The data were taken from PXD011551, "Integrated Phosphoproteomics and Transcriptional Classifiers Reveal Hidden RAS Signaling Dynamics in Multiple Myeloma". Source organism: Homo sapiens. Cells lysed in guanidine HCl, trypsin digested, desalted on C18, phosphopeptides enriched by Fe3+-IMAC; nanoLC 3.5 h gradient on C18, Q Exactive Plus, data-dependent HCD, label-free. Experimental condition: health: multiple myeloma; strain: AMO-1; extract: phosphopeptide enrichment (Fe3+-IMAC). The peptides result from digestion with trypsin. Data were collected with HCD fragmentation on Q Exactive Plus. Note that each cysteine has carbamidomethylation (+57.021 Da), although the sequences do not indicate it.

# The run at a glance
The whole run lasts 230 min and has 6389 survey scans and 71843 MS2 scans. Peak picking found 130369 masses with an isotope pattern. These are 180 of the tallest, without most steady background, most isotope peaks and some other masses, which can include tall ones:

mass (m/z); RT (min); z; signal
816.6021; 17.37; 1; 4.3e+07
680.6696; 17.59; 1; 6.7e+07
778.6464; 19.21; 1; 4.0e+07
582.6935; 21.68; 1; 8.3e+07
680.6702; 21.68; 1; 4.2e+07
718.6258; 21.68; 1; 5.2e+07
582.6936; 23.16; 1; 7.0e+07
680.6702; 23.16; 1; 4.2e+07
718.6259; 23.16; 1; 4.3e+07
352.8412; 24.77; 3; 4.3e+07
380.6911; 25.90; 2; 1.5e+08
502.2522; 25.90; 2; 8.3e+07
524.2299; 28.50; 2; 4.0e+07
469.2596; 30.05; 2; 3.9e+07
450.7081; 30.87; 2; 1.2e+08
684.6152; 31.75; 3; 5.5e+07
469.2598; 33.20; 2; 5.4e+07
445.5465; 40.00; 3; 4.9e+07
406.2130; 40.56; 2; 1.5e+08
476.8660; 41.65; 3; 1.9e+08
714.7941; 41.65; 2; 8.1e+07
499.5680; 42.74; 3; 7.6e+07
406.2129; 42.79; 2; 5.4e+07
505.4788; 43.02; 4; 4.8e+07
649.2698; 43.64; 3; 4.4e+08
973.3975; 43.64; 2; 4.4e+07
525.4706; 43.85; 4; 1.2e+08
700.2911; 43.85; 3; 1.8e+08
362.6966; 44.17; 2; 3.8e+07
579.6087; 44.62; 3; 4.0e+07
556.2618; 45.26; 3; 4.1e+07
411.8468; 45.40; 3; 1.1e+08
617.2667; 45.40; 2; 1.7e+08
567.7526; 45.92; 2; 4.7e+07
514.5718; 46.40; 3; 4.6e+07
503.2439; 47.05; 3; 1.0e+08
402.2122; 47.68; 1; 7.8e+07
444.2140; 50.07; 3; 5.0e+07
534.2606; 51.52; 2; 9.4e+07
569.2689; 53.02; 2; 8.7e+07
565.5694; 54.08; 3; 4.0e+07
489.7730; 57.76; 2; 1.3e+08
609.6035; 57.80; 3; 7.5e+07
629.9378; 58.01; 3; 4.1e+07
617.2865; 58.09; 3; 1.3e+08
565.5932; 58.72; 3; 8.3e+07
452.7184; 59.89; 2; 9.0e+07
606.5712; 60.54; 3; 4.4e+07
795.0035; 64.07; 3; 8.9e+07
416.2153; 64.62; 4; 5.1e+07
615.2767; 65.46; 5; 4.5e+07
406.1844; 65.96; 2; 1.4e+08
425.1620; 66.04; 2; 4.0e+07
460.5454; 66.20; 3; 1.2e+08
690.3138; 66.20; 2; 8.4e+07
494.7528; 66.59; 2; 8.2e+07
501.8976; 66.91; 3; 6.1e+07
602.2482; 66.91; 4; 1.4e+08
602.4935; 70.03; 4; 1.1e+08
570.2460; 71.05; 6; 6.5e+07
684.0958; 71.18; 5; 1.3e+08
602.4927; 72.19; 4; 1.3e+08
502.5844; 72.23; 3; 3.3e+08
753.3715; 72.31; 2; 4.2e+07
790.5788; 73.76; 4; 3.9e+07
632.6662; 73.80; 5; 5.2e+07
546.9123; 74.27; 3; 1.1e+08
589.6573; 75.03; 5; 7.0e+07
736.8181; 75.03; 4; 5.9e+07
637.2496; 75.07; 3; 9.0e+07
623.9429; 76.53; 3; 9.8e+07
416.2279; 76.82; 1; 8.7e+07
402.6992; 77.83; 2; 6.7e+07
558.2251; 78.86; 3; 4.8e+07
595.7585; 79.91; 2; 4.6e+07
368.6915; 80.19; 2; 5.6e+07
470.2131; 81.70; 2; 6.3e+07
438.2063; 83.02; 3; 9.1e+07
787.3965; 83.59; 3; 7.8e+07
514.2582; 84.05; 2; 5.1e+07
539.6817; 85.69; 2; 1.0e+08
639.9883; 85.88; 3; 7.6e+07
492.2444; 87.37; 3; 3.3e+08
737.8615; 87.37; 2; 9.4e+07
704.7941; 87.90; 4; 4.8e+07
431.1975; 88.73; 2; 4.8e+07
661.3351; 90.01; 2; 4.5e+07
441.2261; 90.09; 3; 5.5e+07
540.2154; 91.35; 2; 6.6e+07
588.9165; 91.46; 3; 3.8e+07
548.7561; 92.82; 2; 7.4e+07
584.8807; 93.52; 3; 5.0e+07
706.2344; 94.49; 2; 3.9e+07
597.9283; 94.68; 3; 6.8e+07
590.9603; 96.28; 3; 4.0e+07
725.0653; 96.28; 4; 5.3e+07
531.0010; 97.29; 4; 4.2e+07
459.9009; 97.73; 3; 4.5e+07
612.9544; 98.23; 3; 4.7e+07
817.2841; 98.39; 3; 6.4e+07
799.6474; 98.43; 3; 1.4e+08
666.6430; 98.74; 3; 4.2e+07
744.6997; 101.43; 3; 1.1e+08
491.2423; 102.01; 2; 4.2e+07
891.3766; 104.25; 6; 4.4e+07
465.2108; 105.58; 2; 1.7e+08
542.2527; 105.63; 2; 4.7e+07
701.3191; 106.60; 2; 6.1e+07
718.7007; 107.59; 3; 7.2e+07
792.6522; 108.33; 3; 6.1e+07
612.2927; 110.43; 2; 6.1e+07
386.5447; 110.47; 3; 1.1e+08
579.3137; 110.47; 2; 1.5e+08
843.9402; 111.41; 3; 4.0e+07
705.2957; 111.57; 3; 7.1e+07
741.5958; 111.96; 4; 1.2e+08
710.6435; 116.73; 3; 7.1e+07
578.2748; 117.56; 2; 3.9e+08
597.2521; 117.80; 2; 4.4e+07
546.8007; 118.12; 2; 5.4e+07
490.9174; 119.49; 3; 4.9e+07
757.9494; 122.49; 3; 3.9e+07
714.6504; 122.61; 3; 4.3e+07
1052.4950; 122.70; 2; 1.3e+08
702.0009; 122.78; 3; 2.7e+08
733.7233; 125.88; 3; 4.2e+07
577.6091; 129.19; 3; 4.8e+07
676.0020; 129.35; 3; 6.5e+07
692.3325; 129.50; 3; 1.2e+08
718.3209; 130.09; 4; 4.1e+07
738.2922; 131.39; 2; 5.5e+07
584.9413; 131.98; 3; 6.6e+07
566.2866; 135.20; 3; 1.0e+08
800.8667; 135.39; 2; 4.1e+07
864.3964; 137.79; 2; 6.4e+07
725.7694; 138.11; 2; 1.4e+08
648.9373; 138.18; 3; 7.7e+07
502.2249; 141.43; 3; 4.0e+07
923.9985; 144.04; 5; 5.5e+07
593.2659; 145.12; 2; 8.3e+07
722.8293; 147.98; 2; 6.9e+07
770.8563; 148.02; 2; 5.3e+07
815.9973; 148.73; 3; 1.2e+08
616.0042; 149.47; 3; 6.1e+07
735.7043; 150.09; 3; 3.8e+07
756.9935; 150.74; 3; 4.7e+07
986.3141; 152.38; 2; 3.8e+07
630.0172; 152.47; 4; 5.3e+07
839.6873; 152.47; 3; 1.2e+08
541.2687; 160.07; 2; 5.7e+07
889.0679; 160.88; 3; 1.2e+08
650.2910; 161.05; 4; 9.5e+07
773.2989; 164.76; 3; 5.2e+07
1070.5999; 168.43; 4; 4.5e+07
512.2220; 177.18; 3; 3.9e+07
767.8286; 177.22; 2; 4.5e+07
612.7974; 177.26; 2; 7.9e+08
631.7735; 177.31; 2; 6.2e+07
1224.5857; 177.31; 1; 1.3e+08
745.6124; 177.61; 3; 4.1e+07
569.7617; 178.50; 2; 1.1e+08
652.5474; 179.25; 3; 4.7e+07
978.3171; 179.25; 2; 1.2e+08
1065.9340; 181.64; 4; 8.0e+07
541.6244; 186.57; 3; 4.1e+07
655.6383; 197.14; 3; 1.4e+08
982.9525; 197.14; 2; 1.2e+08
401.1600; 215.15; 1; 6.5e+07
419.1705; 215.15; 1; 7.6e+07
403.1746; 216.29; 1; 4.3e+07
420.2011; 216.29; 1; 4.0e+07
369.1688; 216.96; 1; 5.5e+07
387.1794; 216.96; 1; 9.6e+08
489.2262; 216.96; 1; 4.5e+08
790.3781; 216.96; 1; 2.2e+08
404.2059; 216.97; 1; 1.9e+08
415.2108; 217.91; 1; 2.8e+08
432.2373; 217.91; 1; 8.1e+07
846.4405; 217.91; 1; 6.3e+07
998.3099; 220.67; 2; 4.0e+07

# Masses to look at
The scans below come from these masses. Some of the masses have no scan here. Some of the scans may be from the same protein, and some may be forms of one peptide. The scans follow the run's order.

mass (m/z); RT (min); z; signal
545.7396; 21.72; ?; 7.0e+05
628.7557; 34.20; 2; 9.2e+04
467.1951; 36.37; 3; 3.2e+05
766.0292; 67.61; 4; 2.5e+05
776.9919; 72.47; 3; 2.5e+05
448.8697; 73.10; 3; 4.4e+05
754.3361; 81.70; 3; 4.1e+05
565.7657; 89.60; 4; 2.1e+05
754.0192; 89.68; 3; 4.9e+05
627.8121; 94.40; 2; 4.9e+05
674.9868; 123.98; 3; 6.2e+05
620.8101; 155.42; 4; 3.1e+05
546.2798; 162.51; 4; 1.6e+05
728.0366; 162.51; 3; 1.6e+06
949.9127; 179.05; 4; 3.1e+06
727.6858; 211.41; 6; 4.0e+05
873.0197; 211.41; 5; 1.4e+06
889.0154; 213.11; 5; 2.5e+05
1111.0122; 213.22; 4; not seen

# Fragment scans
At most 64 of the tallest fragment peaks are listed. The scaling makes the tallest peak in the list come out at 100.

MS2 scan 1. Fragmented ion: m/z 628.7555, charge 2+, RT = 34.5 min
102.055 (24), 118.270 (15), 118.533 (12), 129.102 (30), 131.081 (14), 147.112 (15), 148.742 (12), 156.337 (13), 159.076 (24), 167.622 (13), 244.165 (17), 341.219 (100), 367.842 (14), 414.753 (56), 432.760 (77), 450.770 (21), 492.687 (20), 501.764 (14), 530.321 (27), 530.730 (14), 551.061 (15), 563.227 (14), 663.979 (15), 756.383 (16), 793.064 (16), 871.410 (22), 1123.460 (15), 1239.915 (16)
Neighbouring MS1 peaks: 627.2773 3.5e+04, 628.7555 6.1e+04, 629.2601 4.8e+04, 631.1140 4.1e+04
First choice: ASEDTTSGS[+79.9663]PPK (confidence 45%); or ASEDTTS[+79.9663]GSPPK (confidence 20%); or ASEDT[+79.9663]TSGSPPK (confidence 15%); or ASEDTT[+79.9663]SGSPPK (confidence 15%)
Labelled peaks, assuming the first: 147.112 -> y1; 244.165 -> y2; 341.219 -> y3; 159.076 -> b2; 129.102 -> y1-H2O; 756.383 -> y8-H3PO4; 871.410 -> y9-H3PO4; 131.081 -> a2; 102.055 -> immonium E

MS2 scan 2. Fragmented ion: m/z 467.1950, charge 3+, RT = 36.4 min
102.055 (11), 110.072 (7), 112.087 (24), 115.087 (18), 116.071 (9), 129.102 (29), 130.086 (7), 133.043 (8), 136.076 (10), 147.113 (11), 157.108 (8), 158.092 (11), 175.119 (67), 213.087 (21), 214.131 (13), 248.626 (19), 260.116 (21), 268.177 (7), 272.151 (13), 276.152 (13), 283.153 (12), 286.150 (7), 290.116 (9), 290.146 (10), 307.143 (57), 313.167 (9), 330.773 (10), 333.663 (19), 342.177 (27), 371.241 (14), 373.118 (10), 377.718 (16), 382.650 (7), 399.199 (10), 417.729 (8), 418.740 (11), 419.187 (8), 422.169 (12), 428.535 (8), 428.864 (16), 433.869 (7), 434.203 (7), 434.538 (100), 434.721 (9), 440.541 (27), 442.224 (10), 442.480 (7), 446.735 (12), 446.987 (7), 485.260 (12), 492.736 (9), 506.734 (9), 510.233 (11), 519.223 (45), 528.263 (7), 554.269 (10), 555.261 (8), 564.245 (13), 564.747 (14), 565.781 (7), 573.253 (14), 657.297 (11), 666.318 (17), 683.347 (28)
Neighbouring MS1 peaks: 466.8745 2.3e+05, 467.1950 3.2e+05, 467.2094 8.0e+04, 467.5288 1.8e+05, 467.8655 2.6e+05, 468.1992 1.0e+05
First choice: RGS[+79.9663]WREEEDR (confidence 99%)
Labelled peaks: 175.119 -> y1; 290.146 -> y2; 419.187 -> y3; 510.233 -> y7²⁺; 214.131 -> b2; 157.108 -> y1-H2O; 158.092 -> y1-NH3; 573.253 -> y9-H3PO4²⁺; 283.153 -> b3-H3PO4; 313.167 -> b5-H3PO4²⁺; 506.734 -> b8-H3PO4²⁺; 564.245 -> b9-H3PO4²⁺; 434.538 -> p-H3PO4³⁺; 102.055 -> immonium E; 112.087 -> immonium R-NH3; 564.747 -> b9-H3PO4²⁺ M+1

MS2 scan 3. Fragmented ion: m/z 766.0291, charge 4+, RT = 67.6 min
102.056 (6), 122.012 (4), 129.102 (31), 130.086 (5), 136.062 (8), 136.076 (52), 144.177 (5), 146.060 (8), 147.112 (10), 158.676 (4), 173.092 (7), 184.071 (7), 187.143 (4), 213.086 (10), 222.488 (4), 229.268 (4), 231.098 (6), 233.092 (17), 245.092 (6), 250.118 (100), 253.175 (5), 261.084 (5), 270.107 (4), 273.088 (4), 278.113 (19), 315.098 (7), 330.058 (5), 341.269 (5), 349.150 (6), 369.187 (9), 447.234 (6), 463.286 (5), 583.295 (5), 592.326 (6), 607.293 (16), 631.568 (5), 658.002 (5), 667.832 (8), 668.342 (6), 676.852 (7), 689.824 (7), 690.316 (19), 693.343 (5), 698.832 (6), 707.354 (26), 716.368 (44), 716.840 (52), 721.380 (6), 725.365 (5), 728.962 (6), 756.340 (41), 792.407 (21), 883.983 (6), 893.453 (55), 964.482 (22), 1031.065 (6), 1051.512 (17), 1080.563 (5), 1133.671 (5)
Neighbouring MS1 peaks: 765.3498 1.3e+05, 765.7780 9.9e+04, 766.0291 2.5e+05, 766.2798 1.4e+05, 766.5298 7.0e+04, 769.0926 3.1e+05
First choice: NYAES[+79.9663]DHS[+79.9663]EDEDNDNNSATAEESTKK via the M+1 peak (confidence 75%)
Labelled peaks: 147.112 -> y1; 463.286 -> y4; 592.326 -> y5; 721.380 -> y6; 792.407 -> y7; 893.453 -> y8; 447.234 -> y8²⁺; 964.482 -> y9; 1051.512 -> y10; 583.295 -> y11²⁺; 278.113 -> b2; 349.150 -> b3; 129.102 -> y1-H2O; 130.086 -> y1-NH3; 261.084 -> b2-NH3; 250.118 -> a2; 173.092 -> int. AT; 102.056 -> immonium E; 136.076 -> immonium Y

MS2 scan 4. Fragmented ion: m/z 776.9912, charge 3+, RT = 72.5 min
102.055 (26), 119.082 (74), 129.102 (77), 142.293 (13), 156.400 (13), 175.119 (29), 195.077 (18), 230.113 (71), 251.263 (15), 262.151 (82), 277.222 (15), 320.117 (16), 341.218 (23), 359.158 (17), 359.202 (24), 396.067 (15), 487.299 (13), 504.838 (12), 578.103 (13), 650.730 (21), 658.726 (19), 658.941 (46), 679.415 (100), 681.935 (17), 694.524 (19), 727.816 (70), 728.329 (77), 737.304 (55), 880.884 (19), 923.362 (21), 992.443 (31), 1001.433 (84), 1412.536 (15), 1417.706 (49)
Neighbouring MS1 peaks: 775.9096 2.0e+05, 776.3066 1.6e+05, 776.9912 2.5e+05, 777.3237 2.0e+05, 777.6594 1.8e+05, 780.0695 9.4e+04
First choice: TQEISRPNS[+79.9663]PSEGEGESSDSR (confidence 70%); or TQEIS[+79.9663]RPNSPSEGEGESSDSR (confidence 10%); or TQEISRPNSPS[+79.9663]EGEGESSDSR (confidence 10%)
Labelled peaks, assuming the first: 175.119 -> y1; 262.151 -> y2; 737.304 -> y7; 923.362 -> y9; 230.113 -> b2; 359.158 -> b3; 1001.433 -> y19-H3PO4²⁺; 102.055 -> immonium E

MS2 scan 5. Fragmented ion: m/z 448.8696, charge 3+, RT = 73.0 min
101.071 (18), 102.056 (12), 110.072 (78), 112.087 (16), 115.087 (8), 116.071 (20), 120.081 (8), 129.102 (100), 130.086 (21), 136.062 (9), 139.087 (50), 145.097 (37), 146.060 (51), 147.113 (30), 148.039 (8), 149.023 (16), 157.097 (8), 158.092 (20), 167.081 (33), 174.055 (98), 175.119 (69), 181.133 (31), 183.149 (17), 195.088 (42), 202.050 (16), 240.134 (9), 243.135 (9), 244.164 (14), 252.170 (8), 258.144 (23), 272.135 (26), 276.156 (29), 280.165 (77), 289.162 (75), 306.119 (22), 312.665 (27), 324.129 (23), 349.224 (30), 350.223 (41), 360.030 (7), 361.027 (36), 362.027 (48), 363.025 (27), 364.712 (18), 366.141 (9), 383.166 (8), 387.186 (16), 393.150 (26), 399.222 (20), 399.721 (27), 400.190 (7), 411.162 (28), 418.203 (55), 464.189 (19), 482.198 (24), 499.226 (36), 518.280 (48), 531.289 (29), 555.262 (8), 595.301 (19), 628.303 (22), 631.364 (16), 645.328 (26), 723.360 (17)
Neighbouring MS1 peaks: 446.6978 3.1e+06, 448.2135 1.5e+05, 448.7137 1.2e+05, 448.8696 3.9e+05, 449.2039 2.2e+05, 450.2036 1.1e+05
First choice: [+42.0106]-MM[+15.9949]RRT[+79.9663]LENR (confidence 85%); or [+42.0106]-M[+15.9949]MRRT[+79.9663]LENR (confidence 15%)
Labelled peaks, assuming the first: 175.119 -> y1; 289.162 -> y2; 418.203 -> y3; 531.289 -> y4; 158.092 -> y1-NH3; 272.135 -> y2-NH3; 400.190 -> y3-H2O; 102.056 -> immonium E; 112.087 -> immonium R-NH3

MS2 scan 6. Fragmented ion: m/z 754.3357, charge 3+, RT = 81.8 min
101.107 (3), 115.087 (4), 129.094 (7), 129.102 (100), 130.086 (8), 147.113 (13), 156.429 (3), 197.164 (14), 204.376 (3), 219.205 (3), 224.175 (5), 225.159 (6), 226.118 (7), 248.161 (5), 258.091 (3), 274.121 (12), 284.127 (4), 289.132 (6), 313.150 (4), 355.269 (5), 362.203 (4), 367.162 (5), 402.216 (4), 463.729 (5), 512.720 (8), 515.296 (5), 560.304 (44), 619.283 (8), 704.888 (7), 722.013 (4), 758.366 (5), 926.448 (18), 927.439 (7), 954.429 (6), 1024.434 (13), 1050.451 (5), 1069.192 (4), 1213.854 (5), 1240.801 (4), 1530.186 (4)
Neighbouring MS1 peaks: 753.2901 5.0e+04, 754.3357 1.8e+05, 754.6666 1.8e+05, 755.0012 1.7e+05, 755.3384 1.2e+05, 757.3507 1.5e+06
First choice: KILCKS[+79.9663]PQSDPADT[+79.9663]PTNTK (confidence 80%); or KILCKSPQS[+79.9663]DPADT[+79.9663]PTNTK (confidence 10%)
Labelled peaks, assuming the first: 147.113 -> y1; 248.161 -> y2; 362.203 -> y3; 560.304 -> y5; 1024.434 -> y9; 512.720 -> y9²⁺; 355.269 -> b3; 515.296 -> b4; 619.283 -> b10²⁺; 129.102 -> y1-H2O; 130.086 -> y1-NH3; 758.366 -> y7-H3PO4; 926.448 -> y9-H3PO4; 463.729 -> y9-H3PO4²⁺; 224.175 -> b2-H2O; 225.159 -> b2-NH3; 101.107 -> a1; 226.118 -> int. PQ; 274.121 -> int. LC; 289.132 -> int. CK; 313.150 -> int. PQS; 402.216 -> int. LCK

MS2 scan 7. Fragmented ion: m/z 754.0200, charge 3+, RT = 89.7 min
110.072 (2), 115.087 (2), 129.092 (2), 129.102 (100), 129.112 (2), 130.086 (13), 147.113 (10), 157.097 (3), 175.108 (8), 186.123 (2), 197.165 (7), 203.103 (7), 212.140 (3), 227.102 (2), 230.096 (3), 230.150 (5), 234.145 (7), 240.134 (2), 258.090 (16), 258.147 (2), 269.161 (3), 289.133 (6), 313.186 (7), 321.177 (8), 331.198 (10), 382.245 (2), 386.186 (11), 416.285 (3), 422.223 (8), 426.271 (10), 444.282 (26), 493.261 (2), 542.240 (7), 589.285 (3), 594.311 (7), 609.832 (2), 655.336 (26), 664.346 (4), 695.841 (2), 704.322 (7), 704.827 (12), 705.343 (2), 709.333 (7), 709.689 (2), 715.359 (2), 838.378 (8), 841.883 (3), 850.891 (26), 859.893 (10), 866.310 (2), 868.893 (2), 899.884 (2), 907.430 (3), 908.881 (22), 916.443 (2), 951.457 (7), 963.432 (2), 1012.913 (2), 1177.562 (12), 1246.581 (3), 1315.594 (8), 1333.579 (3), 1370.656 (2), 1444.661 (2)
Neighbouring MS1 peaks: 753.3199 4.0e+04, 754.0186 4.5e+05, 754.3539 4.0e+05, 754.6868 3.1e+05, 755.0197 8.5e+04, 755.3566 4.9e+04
First choice: TTKIPCKSS[+79.9663]PELEDTATSSK (confidence 85%); or TTKIPCKS[+79.9663]SPELEDTATSSK (confidence 10%)
Labelled peaks, assuming the first: 147.113 -> y1; 234.145 -> y2; 321.177 -> y3; 422.223 -> y4; 493.261 -> y5; 594.311 -> y6; 709.333 -> y7; 838.378 -> y8; 951.457 -> y9; 1177.562 -> y11; 589.285 -> y11²⁺; 908.881 -> y16²⁺; 203.103 -> b2; 331.198 -> b3; 444.282 -> b4; 542.240 -> b9²⁺; 129.102 -> y1-H2O; 130.086 -> y1-NH3; 1246.581 -> y12-H3PO4; 859.893 -> y16-H3PO4²⁺; 899.884 -> y16-H2O²⁺; 916.443 -> y17-H3PO4²⁺; 313.186 -> b3-H2O; 157.097 -> b3-H2O²⁺; 426.271 -> b4-H2O; 175.108 -> a2; 416.285 -> a4; 212.140 -> int. TK-H2O; 227.102 -> int. PE; 230.096 -> int. PC-CO; 230.150 -> int. TK; 258.090 -> int. PC; 289.133 -> int. CK; 386.186 -> int. PCK

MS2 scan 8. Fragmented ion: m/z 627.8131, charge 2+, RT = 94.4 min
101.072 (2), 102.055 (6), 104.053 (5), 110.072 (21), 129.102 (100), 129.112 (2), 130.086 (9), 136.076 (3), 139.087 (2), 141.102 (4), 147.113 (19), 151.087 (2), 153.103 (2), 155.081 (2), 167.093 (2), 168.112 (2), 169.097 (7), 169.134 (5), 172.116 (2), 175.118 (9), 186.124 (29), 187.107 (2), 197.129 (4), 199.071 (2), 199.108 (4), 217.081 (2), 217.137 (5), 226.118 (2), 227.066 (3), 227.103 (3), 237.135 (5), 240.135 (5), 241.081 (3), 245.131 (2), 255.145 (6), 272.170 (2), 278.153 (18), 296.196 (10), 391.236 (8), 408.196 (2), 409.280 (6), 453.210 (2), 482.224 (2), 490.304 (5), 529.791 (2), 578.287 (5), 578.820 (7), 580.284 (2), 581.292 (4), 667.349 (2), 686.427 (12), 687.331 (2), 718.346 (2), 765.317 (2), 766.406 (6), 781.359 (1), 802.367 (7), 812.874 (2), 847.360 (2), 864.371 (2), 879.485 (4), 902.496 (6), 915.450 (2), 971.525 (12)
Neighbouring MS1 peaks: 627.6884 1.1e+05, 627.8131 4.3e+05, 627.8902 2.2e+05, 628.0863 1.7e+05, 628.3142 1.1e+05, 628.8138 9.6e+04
First choice: GKS[+79.9663]SEPVVIMK (confidence 95%)
Labelled peaks: 147.113 -> y1; 278.153 -> y2; 391.236 -> y3; 490.304 -> y4; 686.427 -> y6; 902.496 -> y8; 186.124 -> b2; 765.317 -> b7; 129.102 -> y1-H2O; 130.086 -> y1-NH3; 971.525 -> y9-H3PO4; 168.112 -> b2-H2O; 169.097 -> b2-NH3; 255.145 -> b3-H3PO4; 766.406 -> b8-H3PO4; 847.360 -> b8-NH3; 879.485 -> b9-H3PO4; 578.820 -> p-H3PO4²⁺; 296.196 -> int. PVV; 409.280 -> int. PVVI; 102.055 -> immonium E; 104.053 -> immonium M

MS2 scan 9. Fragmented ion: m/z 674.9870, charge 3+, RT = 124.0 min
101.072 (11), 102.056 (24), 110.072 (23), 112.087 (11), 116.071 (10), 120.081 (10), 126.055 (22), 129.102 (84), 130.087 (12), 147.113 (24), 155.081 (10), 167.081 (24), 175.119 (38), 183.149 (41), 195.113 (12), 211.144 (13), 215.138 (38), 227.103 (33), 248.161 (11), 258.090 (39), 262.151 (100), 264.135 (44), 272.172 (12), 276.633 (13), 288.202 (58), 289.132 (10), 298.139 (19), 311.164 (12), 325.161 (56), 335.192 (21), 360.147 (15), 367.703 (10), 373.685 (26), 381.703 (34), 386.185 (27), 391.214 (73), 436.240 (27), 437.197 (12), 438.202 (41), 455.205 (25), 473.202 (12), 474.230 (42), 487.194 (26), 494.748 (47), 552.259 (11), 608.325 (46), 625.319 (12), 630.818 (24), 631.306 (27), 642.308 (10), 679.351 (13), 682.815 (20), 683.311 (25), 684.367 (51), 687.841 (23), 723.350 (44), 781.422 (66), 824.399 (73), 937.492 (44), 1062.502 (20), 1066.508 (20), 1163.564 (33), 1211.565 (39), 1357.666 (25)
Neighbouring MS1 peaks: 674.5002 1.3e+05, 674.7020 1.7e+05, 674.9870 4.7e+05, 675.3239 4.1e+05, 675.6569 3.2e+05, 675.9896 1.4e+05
First choice: IPCKS[+79.9663]PPPELTDTATSTK (confidence 99%)
Labelled peaks: 147.113 -> y1; 248.161 -> y2; 335.192 -> y3; 436.240 -> y4; 608.325 -> y6; 723.350 -> y7; 824.399 -> y8; 937.492 -> y9; 1163.564 -> y11; 630.818 -> y12²⁺; 1357.666 -> y13; 679.351 -> y13²⁺; 211.144 -> b2; 129.102 -> y1-H2O; 130.087 -> y1-NH3; 116.071 -> y2-NH3²⁺; 381.703 -> b7-H3PO4²⁺; 494.748 -> b9-H3PO4²⁺; 183.149 -> a2; 386.185 -> int. PCK; 102.056 -> immonium E

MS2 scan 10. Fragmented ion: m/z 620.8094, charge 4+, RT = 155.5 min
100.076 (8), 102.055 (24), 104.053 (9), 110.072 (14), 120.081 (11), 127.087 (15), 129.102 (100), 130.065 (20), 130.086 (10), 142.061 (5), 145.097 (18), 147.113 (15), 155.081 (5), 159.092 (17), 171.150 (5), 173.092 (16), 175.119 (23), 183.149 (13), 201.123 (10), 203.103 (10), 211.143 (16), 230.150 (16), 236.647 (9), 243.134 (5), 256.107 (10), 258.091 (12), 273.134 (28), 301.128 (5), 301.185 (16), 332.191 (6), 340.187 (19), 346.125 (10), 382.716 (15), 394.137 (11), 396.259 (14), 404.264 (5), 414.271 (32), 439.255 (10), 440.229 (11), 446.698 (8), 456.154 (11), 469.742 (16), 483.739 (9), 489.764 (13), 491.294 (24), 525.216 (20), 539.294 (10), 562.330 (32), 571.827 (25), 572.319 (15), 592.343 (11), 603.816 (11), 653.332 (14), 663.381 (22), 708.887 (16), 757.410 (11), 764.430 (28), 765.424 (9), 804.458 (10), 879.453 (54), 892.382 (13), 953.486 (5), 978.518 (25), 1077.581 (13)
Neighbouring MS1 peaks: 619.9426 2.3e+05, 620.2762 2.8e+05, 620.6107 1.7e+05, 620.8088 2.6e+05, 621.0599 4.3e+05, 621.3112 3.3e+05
First choice: ATKIPCES[+79.9663]PPLEVVDTTASTKR (confidence 99%)
Labelled peaks: 175.119 -> y1; 404.264 -> y3; 491.294 -> y4; 562.330 -> y5; 663.381 -> y6; 332.191 -> y6²⁺; 764.430 -> y7; 382.716 -> y7²⁺; 879.453 -> y8; 440.229 -> y8²⁺; 978.518 -> y9; 489.764 -> y9²⁺; 1077.581 -> y10; 539.294 -> y10²⁺; 603.816 -> y11²⁺; 708.887 -> y13²⁺; 757.410 -> y14²⁺; 173.092 -> b2; 301.185 -> b3; 414.271 -> b4; 155.081 -> b2-H2O; 396.259 -> b4-H2O; 653.332 -> b6-H2O; 483.739 -> b9-H3PO4²⁺; 145.097 -> a2; 183.149 -> int. IP-CO; 203.103 -> int. TT; 211.143 -> int. IP; 230.150 -> int. TK; 243.134 -> int. LE; 258.091 -> int. PC; 340.187 -> int. PLE; 439.255 -> int. PLEV; 102.055 -> immonium E

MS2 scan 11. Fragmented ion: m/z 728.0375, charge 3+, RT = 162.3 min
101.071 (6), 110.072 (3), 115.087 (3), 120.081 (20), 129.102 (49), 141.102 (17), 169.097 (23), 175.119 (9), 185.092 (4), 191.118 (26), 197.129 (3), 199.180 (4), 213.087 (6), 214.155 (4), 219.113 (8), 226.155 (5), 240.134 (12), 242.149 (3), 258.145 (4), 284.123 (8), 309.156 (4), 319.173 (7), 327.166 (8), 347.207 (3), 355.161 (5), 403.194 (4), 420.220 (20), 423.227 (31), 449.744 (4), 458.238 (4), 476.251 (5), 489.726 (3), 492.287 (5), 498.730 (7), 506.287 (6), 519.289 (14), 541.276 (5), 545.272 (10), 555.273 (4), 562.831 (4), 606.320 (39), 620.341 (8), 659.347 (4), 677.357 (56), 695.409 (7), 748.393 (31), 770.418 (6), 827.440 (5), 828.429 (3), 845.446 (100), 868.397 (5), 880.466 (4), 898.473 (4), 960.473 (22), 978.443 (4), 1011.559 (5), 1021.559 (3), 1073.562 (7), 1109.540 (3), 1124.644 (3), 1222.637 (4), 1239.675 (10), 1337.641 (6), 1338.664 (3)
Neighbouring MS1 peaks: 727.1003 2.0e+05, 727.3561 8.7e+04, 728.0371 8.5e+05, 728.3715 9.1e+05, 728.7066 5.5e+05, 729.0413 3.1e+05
First choice: AFKES[+79.9663]PKQILDPAASVTGSR (confidence 99%)
Labelled peaks: 175.119 -> y1; 319.173 -> y3; 420.220 -> y4; 519.289 -> y5; 606.320 -> y6; 677.357 -> y7; 748.393 -> y8; 845.446 -> y9; 423.227 -> y9²⁺; 960.473 -> y10; 1073.562 -> y11; 219.113 -> b2; 347.207 -> b3; 476.251 -> b4; 868.397 -> b7; 498.730 -> b8²⁺; 1109.540 -> b9; 555.273 -> b9²⁺; 1337.641 -> b11; 403.194 -> y4-NH3; 659.347 -> y7-H2O; 827.440 -> y9-H2O; 458.238 -> b4-H2O; 545.272 -> b5-H3PO4; 898.473 -> b8-H3PO4; 978.443 -> b8-H2O; 449.744 -> b8-H3PO4²⁺; 489.726 -> b8-H2O²⁺; 1011.559 -> b9-H3PO4; 506.287 -> b9-H3PO4²⁺; 1124.644 -> b10-H3PO4; 562.831 -> b10-H3PO4²⁺; 1239.675 -> b11-H3PO4; 620.341 -> b11-H3PO4²⁺; 191.118 -> a2; 141.102 -> int. PA-CO; 169.097 -> int. PA; 185.092 -> int. DP-CO; 213.087 -> int. DP; 214.155 -> int. QI-CO; 226.155 -> int. PK; 240.134 -> int. PAA; 242.149 -> int. QI; 258.145 -> int. KE; 284.123 -> int. DPA; 327.166 -> int. PAAS; 355.161 -> int. DPAA; 695.409 -> int. PKQILD; 101.071 -> immonium Q; 120.081 -> immonium F

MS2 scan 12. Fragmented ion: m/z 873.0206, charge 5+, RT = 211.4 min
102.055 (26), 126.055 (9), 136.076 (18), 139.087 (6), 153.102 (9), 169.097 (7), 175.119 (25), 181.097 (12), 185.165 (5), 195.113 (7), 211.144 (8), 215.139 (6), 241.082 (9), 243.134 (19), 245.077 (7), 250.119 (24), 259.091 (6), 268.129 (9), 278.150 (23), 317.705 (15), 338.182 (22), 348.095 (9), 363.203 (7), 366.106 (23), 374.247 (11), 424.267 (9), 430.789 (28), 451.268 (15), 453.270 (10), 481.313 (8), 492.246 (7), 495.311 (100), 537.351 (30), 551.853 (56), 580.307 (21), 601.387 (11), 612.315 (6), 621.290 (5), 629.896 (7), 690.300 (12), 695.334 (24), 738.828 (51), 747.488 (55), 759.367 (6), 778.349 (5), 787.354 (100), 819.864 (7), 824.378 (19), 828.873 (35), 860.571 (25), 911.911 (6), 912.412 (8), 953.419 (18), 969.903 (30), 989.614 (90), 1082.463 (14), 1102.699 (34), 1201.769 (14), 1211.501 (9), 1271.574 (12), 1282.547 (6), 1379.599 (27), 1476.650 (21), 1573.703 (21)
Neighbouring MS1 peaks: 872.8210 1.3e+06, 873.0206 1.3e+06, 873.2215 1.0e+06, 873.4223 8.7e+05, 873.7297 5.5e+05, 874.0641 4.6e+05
First choice: RPAVLPLLELVGESGNNTSTDGSLPST[+79.9663]PPPAEEEEDELYR via the M+2 peak (confidence 75%); or RPAVLPLLELVGESGNNTSTDGSLPS[+79.9663]TPPPAEEEEDELYR via the M+2 peak (confidence 5%)
Labelled peaks, assuming the first: 175.119 -> y1; 338.182 -> y2; 451.268 -> y3; 580.307 -> y4; 695.334 -> y5; 824.378 -> y6; 953.419 -> y7; 1082.463 -> y8; 1211.501 -> y9; 1282.547 -> y10; 1379.599 -> y11; 690.300 -> y11²⁺; 1476.650 -> y12; 738.828 -> y12²⁺; 1573.703 -> y13; 787.354 -> y13²⁺; 969.903 -> y16²⁺; 424.267 -> b4; 537.351 -> b5; 317.705 -> b6²⁺; 747.488 -> b7; 374.247 -> b7²⁺; 860.571 -> b8; 430.789 -> b8²⁺; 989.614 -> b9; 495.311 -> b9²⁺; 1102.699 -> b10; 551.853 -> b10²⁺; 1201.769 -> b11; 601.387 -> b11²⁺; 629.896 -> b12²⁺; 778.349 -> y13-H2O²⁺; 828.873 -> y14-H3PO4²⁺; 169.097 -> int. PA; 195.113 -> int. PP; 211.144 -> int. LP; 215.139 -> int. LE-CO; 241.082 -> int. EE-H2O; 243.134 -> int. LE; 245.077 -> int. ED; 259.091 -> int. EE; 348.095 -> int. PST[+79.9663]-H2O; 363.203 -> int. PPPA; 366.106 -> int. PST[+79.9663]; 453.270 -> int. PLLE; 492.246 -> int. PPPAE; 621.290 -> int. PPPAEE; 102.055 -> immonium E; 136.076 -> immonium Y

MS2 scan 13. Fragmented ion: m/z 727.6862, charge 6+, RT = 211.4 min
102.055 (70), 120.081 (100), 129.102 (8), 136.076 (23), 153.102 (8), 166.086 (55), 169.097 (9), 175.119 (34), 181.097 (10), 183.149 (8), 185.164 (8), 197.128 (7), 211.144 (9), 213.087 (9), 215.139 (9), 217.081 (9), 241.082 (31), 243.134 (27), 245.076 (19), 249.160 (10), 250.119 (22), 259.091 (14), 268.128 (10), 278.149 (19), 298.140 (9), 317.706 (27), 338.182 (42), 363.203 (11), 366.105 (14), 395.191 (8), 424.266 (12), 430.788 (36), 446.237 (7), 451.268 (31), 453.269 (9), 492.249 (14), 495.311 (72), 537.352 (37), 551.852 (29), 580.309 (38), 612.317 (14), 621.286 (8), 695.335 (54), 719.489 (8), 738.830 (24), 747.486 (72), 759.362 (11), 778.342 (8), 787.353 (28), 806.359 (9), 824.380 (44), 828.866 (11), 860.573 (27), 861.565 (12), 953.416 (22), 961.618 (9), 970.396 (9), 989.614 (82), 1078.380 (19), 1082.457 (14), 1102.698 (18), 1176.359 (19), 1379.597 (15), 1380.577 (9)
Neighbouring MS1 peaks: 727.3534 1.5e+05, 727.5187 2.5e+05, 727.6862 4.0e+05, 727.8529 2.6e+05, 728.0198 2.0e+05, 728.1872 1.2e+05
First choice: RPAVLPLLELVGESGNNTSTDGSLPST[+79.9663]PPPAEEEEDELYR via the M+2 peak (confidence 25%); or RPAVLPLLELVGES[+79.9663]GNNTSTDGSLPSTPPPAEEEEDELYR via the M+2 peak (confidence 15%); or RPAVLPLLELVGESGNNTS[+79.9663]TDGSLPSTPPPAEEEEDELYR via the M+2 peak (confidence 15%); or RPAVLPLLELVGESGNNTSTDGS[+79.9663]LPSTPPPAEEEEDELYR via the M+2 peak (confidence 10%)
Labelled peaks, assuming the first: 175.119 -> y1; 338.182 -> y2; 451.268 -> y3; 580.309 -> y4; 695.335 -> y5; 824.380 -> y6; 953.416 -> y7; 1082.457 -> y8; 1379.597 -> y11; 738.830 -> y12²⁺; 787.353 -> y13²⁺; 424.266 -> b4; 537.352 -> b5; 317.706 -> b6²⁺; 747.486 -> b7; 860.573 -> b8; 430.788 -> b8²⁺; 989.614 -> b9; 495.311 -> b9²⁺; 1102.698 -> b10; 551.852 -> b10²⁺; 778.342 -> y13-H2O²⁺; 828.866 -> y14-H3PO4²⁺; 719.489 -> a7; 961.618 -> a9; 169.097 -> int. PA; 183.149 -> int. LP-CO; 211.144 -> int. LP; 215.139 -> int. LE-CO; 217.081 -> int. ES; 241.082 -> int. EE-H2O; 243.134 -> int. LE; 245.076 -> int. ED; 259.091 -> int. EE; 298.140 -> int. PAE; 363.203 -> int. PPPA; 366.105 -> int. PST[+79.9663]; 395.191 -> int. PPAE; 453.269 -> int. PLLE; 492.249 -> int. PPPAE; 621.286 -> int. PPPAEE; 102.055 -> immonium E; 136.076 -> immonium Y

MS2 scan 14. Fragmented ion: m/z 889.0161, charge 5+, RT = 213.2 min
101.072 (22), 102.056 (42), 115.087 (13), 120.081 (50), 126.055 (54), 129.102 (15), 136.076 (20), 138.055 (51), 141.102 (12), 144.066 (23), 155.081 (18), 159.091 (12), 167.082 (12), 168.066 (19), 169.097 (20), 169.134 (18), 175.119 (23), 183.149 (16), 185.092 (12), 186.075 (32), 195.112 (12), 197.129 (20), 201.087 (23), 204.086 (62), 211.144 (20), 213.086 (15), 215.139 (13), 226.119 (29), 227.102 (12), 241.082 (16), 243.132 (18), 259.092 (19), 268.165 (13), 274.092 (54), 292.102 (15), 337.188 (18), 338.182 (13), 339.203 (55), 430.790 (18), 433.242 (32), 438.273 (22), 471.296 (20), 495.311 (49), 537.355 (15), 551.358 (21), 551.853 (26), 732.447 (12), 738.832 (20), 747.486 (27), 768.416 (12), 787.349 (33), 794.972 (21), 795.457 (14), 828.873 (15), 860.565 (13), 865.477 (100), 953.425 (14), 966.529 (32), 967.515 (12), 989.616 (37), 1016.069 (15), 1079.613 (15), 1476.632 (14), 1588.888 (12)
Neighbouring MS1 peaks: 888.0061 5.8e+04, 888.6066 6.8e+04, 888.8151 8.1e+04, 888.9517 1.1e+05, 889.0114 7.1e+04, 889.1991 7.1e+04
First choice: RPAVLPLLELVGES[+79.9663]GNNTSTDGSLPST[+79.9663]PPPAEEEEDELYR via the M+2 peak (confidence 15%); or RPAVLPLLELVGESGNNTS[+79.9663]TDGSLPST[+79.9663]PPPAEEEEDELYR via the M+2 peak (confidence 15%); or RPAVLPLLELVGESGNNTSTDGS[+79.9663]LPST[+79.9663]PPPAEEEEDELYR via the M+2 peak (confidence 10%); or RPAVLPLLELVGESGNNTSTDGSLPS[+79.9663]T[+79.9663]PPPAEEEEDELYR via the M+2 peak (confidence 10%)
Labelled peaks, assuming the first: 175.119 -> y1; 338.182 -> y2; 953.425 -> y7; 1476.632 -> y12; 738.832 -> y12²⁺; 787.349 -> y13²⁺; 537.355 -> b5; 747.486 -> b7; 860.565 -> b8; 430.790 -> b8²⁺; 989.616 -> b9; 495.311 -> b9²⁺; 551.853 -> b10²⁺; 828.873 -> y14-H3PO4²⁺; 268.165 -> int. PAV; 102.056 -> immonium E; 136.076 -> immonium Y

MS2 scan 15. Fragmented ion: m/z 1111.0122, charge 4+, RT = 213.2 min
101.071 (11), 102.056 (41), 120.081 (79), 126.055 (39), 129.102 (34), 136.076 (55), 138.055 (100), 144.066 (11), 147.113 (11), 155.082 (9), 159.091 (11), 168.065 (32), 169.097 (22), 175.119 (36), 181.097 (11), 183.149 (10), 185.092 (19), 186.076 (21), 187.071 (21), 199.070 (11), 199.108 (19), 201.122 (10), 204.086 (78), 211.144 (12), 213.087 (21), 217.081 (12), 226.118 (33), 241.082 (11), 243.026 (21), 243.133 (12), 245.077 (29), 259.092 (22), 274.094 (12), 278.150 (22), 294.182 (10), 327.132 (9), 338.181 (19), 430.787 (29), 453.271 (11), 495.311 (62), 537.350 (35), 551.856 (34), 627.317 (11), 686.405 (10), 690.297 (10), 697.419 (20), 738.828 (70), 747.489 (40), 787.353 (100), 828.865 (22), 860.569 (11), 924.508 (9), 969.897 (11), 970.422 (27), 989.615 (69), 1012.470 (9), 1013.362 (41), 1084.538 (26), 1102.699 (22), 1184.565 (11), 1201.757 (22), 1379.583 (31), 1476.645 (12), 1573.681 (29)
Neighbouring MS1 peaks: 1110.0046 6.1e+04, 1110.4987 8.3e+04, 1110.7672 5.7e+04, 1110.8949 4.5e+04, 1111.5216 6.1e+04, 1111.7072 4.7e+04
First choice: RPAVLPLLELVGES[+79.9663]GNNTSTDGSLPST[+79.9663]PPPAEEEEDELYR via the M+2 peak (confidence 15%); or RPAVLPLLELVGESGNNTS[+79.9663]TDGSLPST[+79.9663]PPPAEEEEDELYR via the M+2 peak (confidence 15%); or RPAVLPLLELVGESGNNTSTDGS[+79.9663]LPST[+79.9663]PPPAEEEEDELYR via the M+2 peak (confidence 10%); or RPAVLPLLELVGESGNNT[+79.9663]STDGSLPST[+79.9663]PPPAEEEEDELYR via the M+2 peak (confidence 5%)
Labelled peaks, assuming the first: 175.119 -> y1; 338.181 -> y2; 1379.583 -> y11; 690.297 -> y11²⁺; 1476.645 -> y12; 738.828 -> y12²⁺; 1573.681 -> y13; 787.353 -> y13²⁺; 969.897 -> y16²⁺; 537.350 -> b5; 747.489 -> b7; 860.569 -> b8; 430.787 -> b8²⁺; 989.615 -> b9; 495.311 -> b9²⁺; 1102.699 -> b10; 551.856 -> b10²⁺; 1201.757 -> b11; 828.865 -> y14-H3PO4²⁺; 169.097 -> int. PA; 183.149 -> int. LP-CO; 185.092 -> int. PS; 187.071 -> int. GE; 199.070 -> int. TD-H2O; 201.122 -> int. SL; 211.144 -> int. LP; 217.081 -> int. TD; 241.082 -> int. EE-H2O; 243.133 -> int. LE; 245.077 -> int. ED; 259.092 -> int. EE; 453.271 -> int. PLLE; 102.056 -> immonium E; 136.076 -> immonium Y

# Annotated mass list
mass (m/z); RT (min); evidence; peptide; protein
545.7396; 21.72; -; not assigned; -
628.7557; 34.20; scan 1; ASEDTTSGS[+79.9663]PPK (site uncertain); API5
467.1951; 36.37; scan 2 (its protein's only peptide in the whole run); RGS[+79.9663]WREEEDR; ZNF598 (rests on one peptide)
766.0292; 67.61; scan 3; NYAES[+79.9663]DHS[+79.9663]EDEDNDNNSATAEESTKK via the M+1 peak (uncertain); RERE, if the peptide is right
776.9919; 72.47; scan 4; TQEISRPNS[+79.9663]PSEGEGESSDSR (site uncertain); RERE
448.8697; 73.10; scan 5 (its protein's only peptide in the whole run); [+42.0106]-MM[+15.9949]RRT[+79.9663]LENR (site uncertain); CIBAR1 (rests on one peptide)
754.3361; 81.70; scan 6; KILCKS[+79.9663]PQSDPADT[+79.9663]PTNTK (site uncertain); MKI67
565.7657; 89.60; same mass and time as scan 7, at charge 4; TTKIPCKSS[+79.9663]PELEDTATSSK (site uncertain); MKI67
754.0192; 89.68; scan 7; TTKIPCKSS[+79.9663]PELEDTATSSK (site uncertain); MKI67
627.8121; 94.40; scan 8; GKS[+79.9663]SEPVVIMK; MKI67
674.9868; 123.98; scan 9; IPCKS[+79.9663]PPPELTDTATSTK; MKI67
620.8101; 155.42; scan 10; ATKIPCES[+79.9663]PPLEVVDTTASTKR; MKI67
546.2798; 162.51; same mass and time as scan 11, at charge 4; AFKES[+79.9663]PKQILDPAASVTGSR; MKI67
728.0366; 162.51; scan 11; AFKES[+79.9663]PKQILDPAASVTGSR; MKI67
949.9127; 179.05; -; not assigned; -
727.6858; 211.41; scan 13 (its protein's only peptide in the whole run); RPAVLPLLELVGESGNNTSTDGSLPST[+79.9663]PPPAEEEEDELYR via the M+2 peak (only a guess); MCL1, if the peptide is right (rests on one peptide)
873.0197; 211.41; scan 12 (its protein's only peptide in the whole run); RPAVLPLLELVGESGNNTSTDGSLPST[+79.9663]PPPAEEEEDELYR via the M+2 peak (site uncertain); MCL1 (rests on one peptide)
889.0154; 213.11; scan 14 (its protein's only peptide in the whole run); RPAVLPLLELVGES[+79.9663]GNNTSTDGSLPST[+79.9663]PPPAEEEEDELYR via the M+2 peak (only a guess); MCL1, if the peptide is right (rests on one peptide)
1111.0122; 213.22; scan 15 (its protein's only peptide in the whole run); RPAVLPLLELVGES[+79.9663]GNNTSTDGSLPST[+79.9663]PPPAEEEEDELYR via the M+2 peak (only a guess); MCL1, if the peptide is right (rests on one peptide)

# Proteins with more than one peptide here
- Scans 6, 7, 8, 9, 10 and 11: 6 peptides of Proliferation marker protein Ki-67 (MKI67, P46013). These scans cover residues 1856-1874, 2524-2543, 2584-2601, 2701-2722, 2820-2839 and 3039-3049 of its 3256 residues.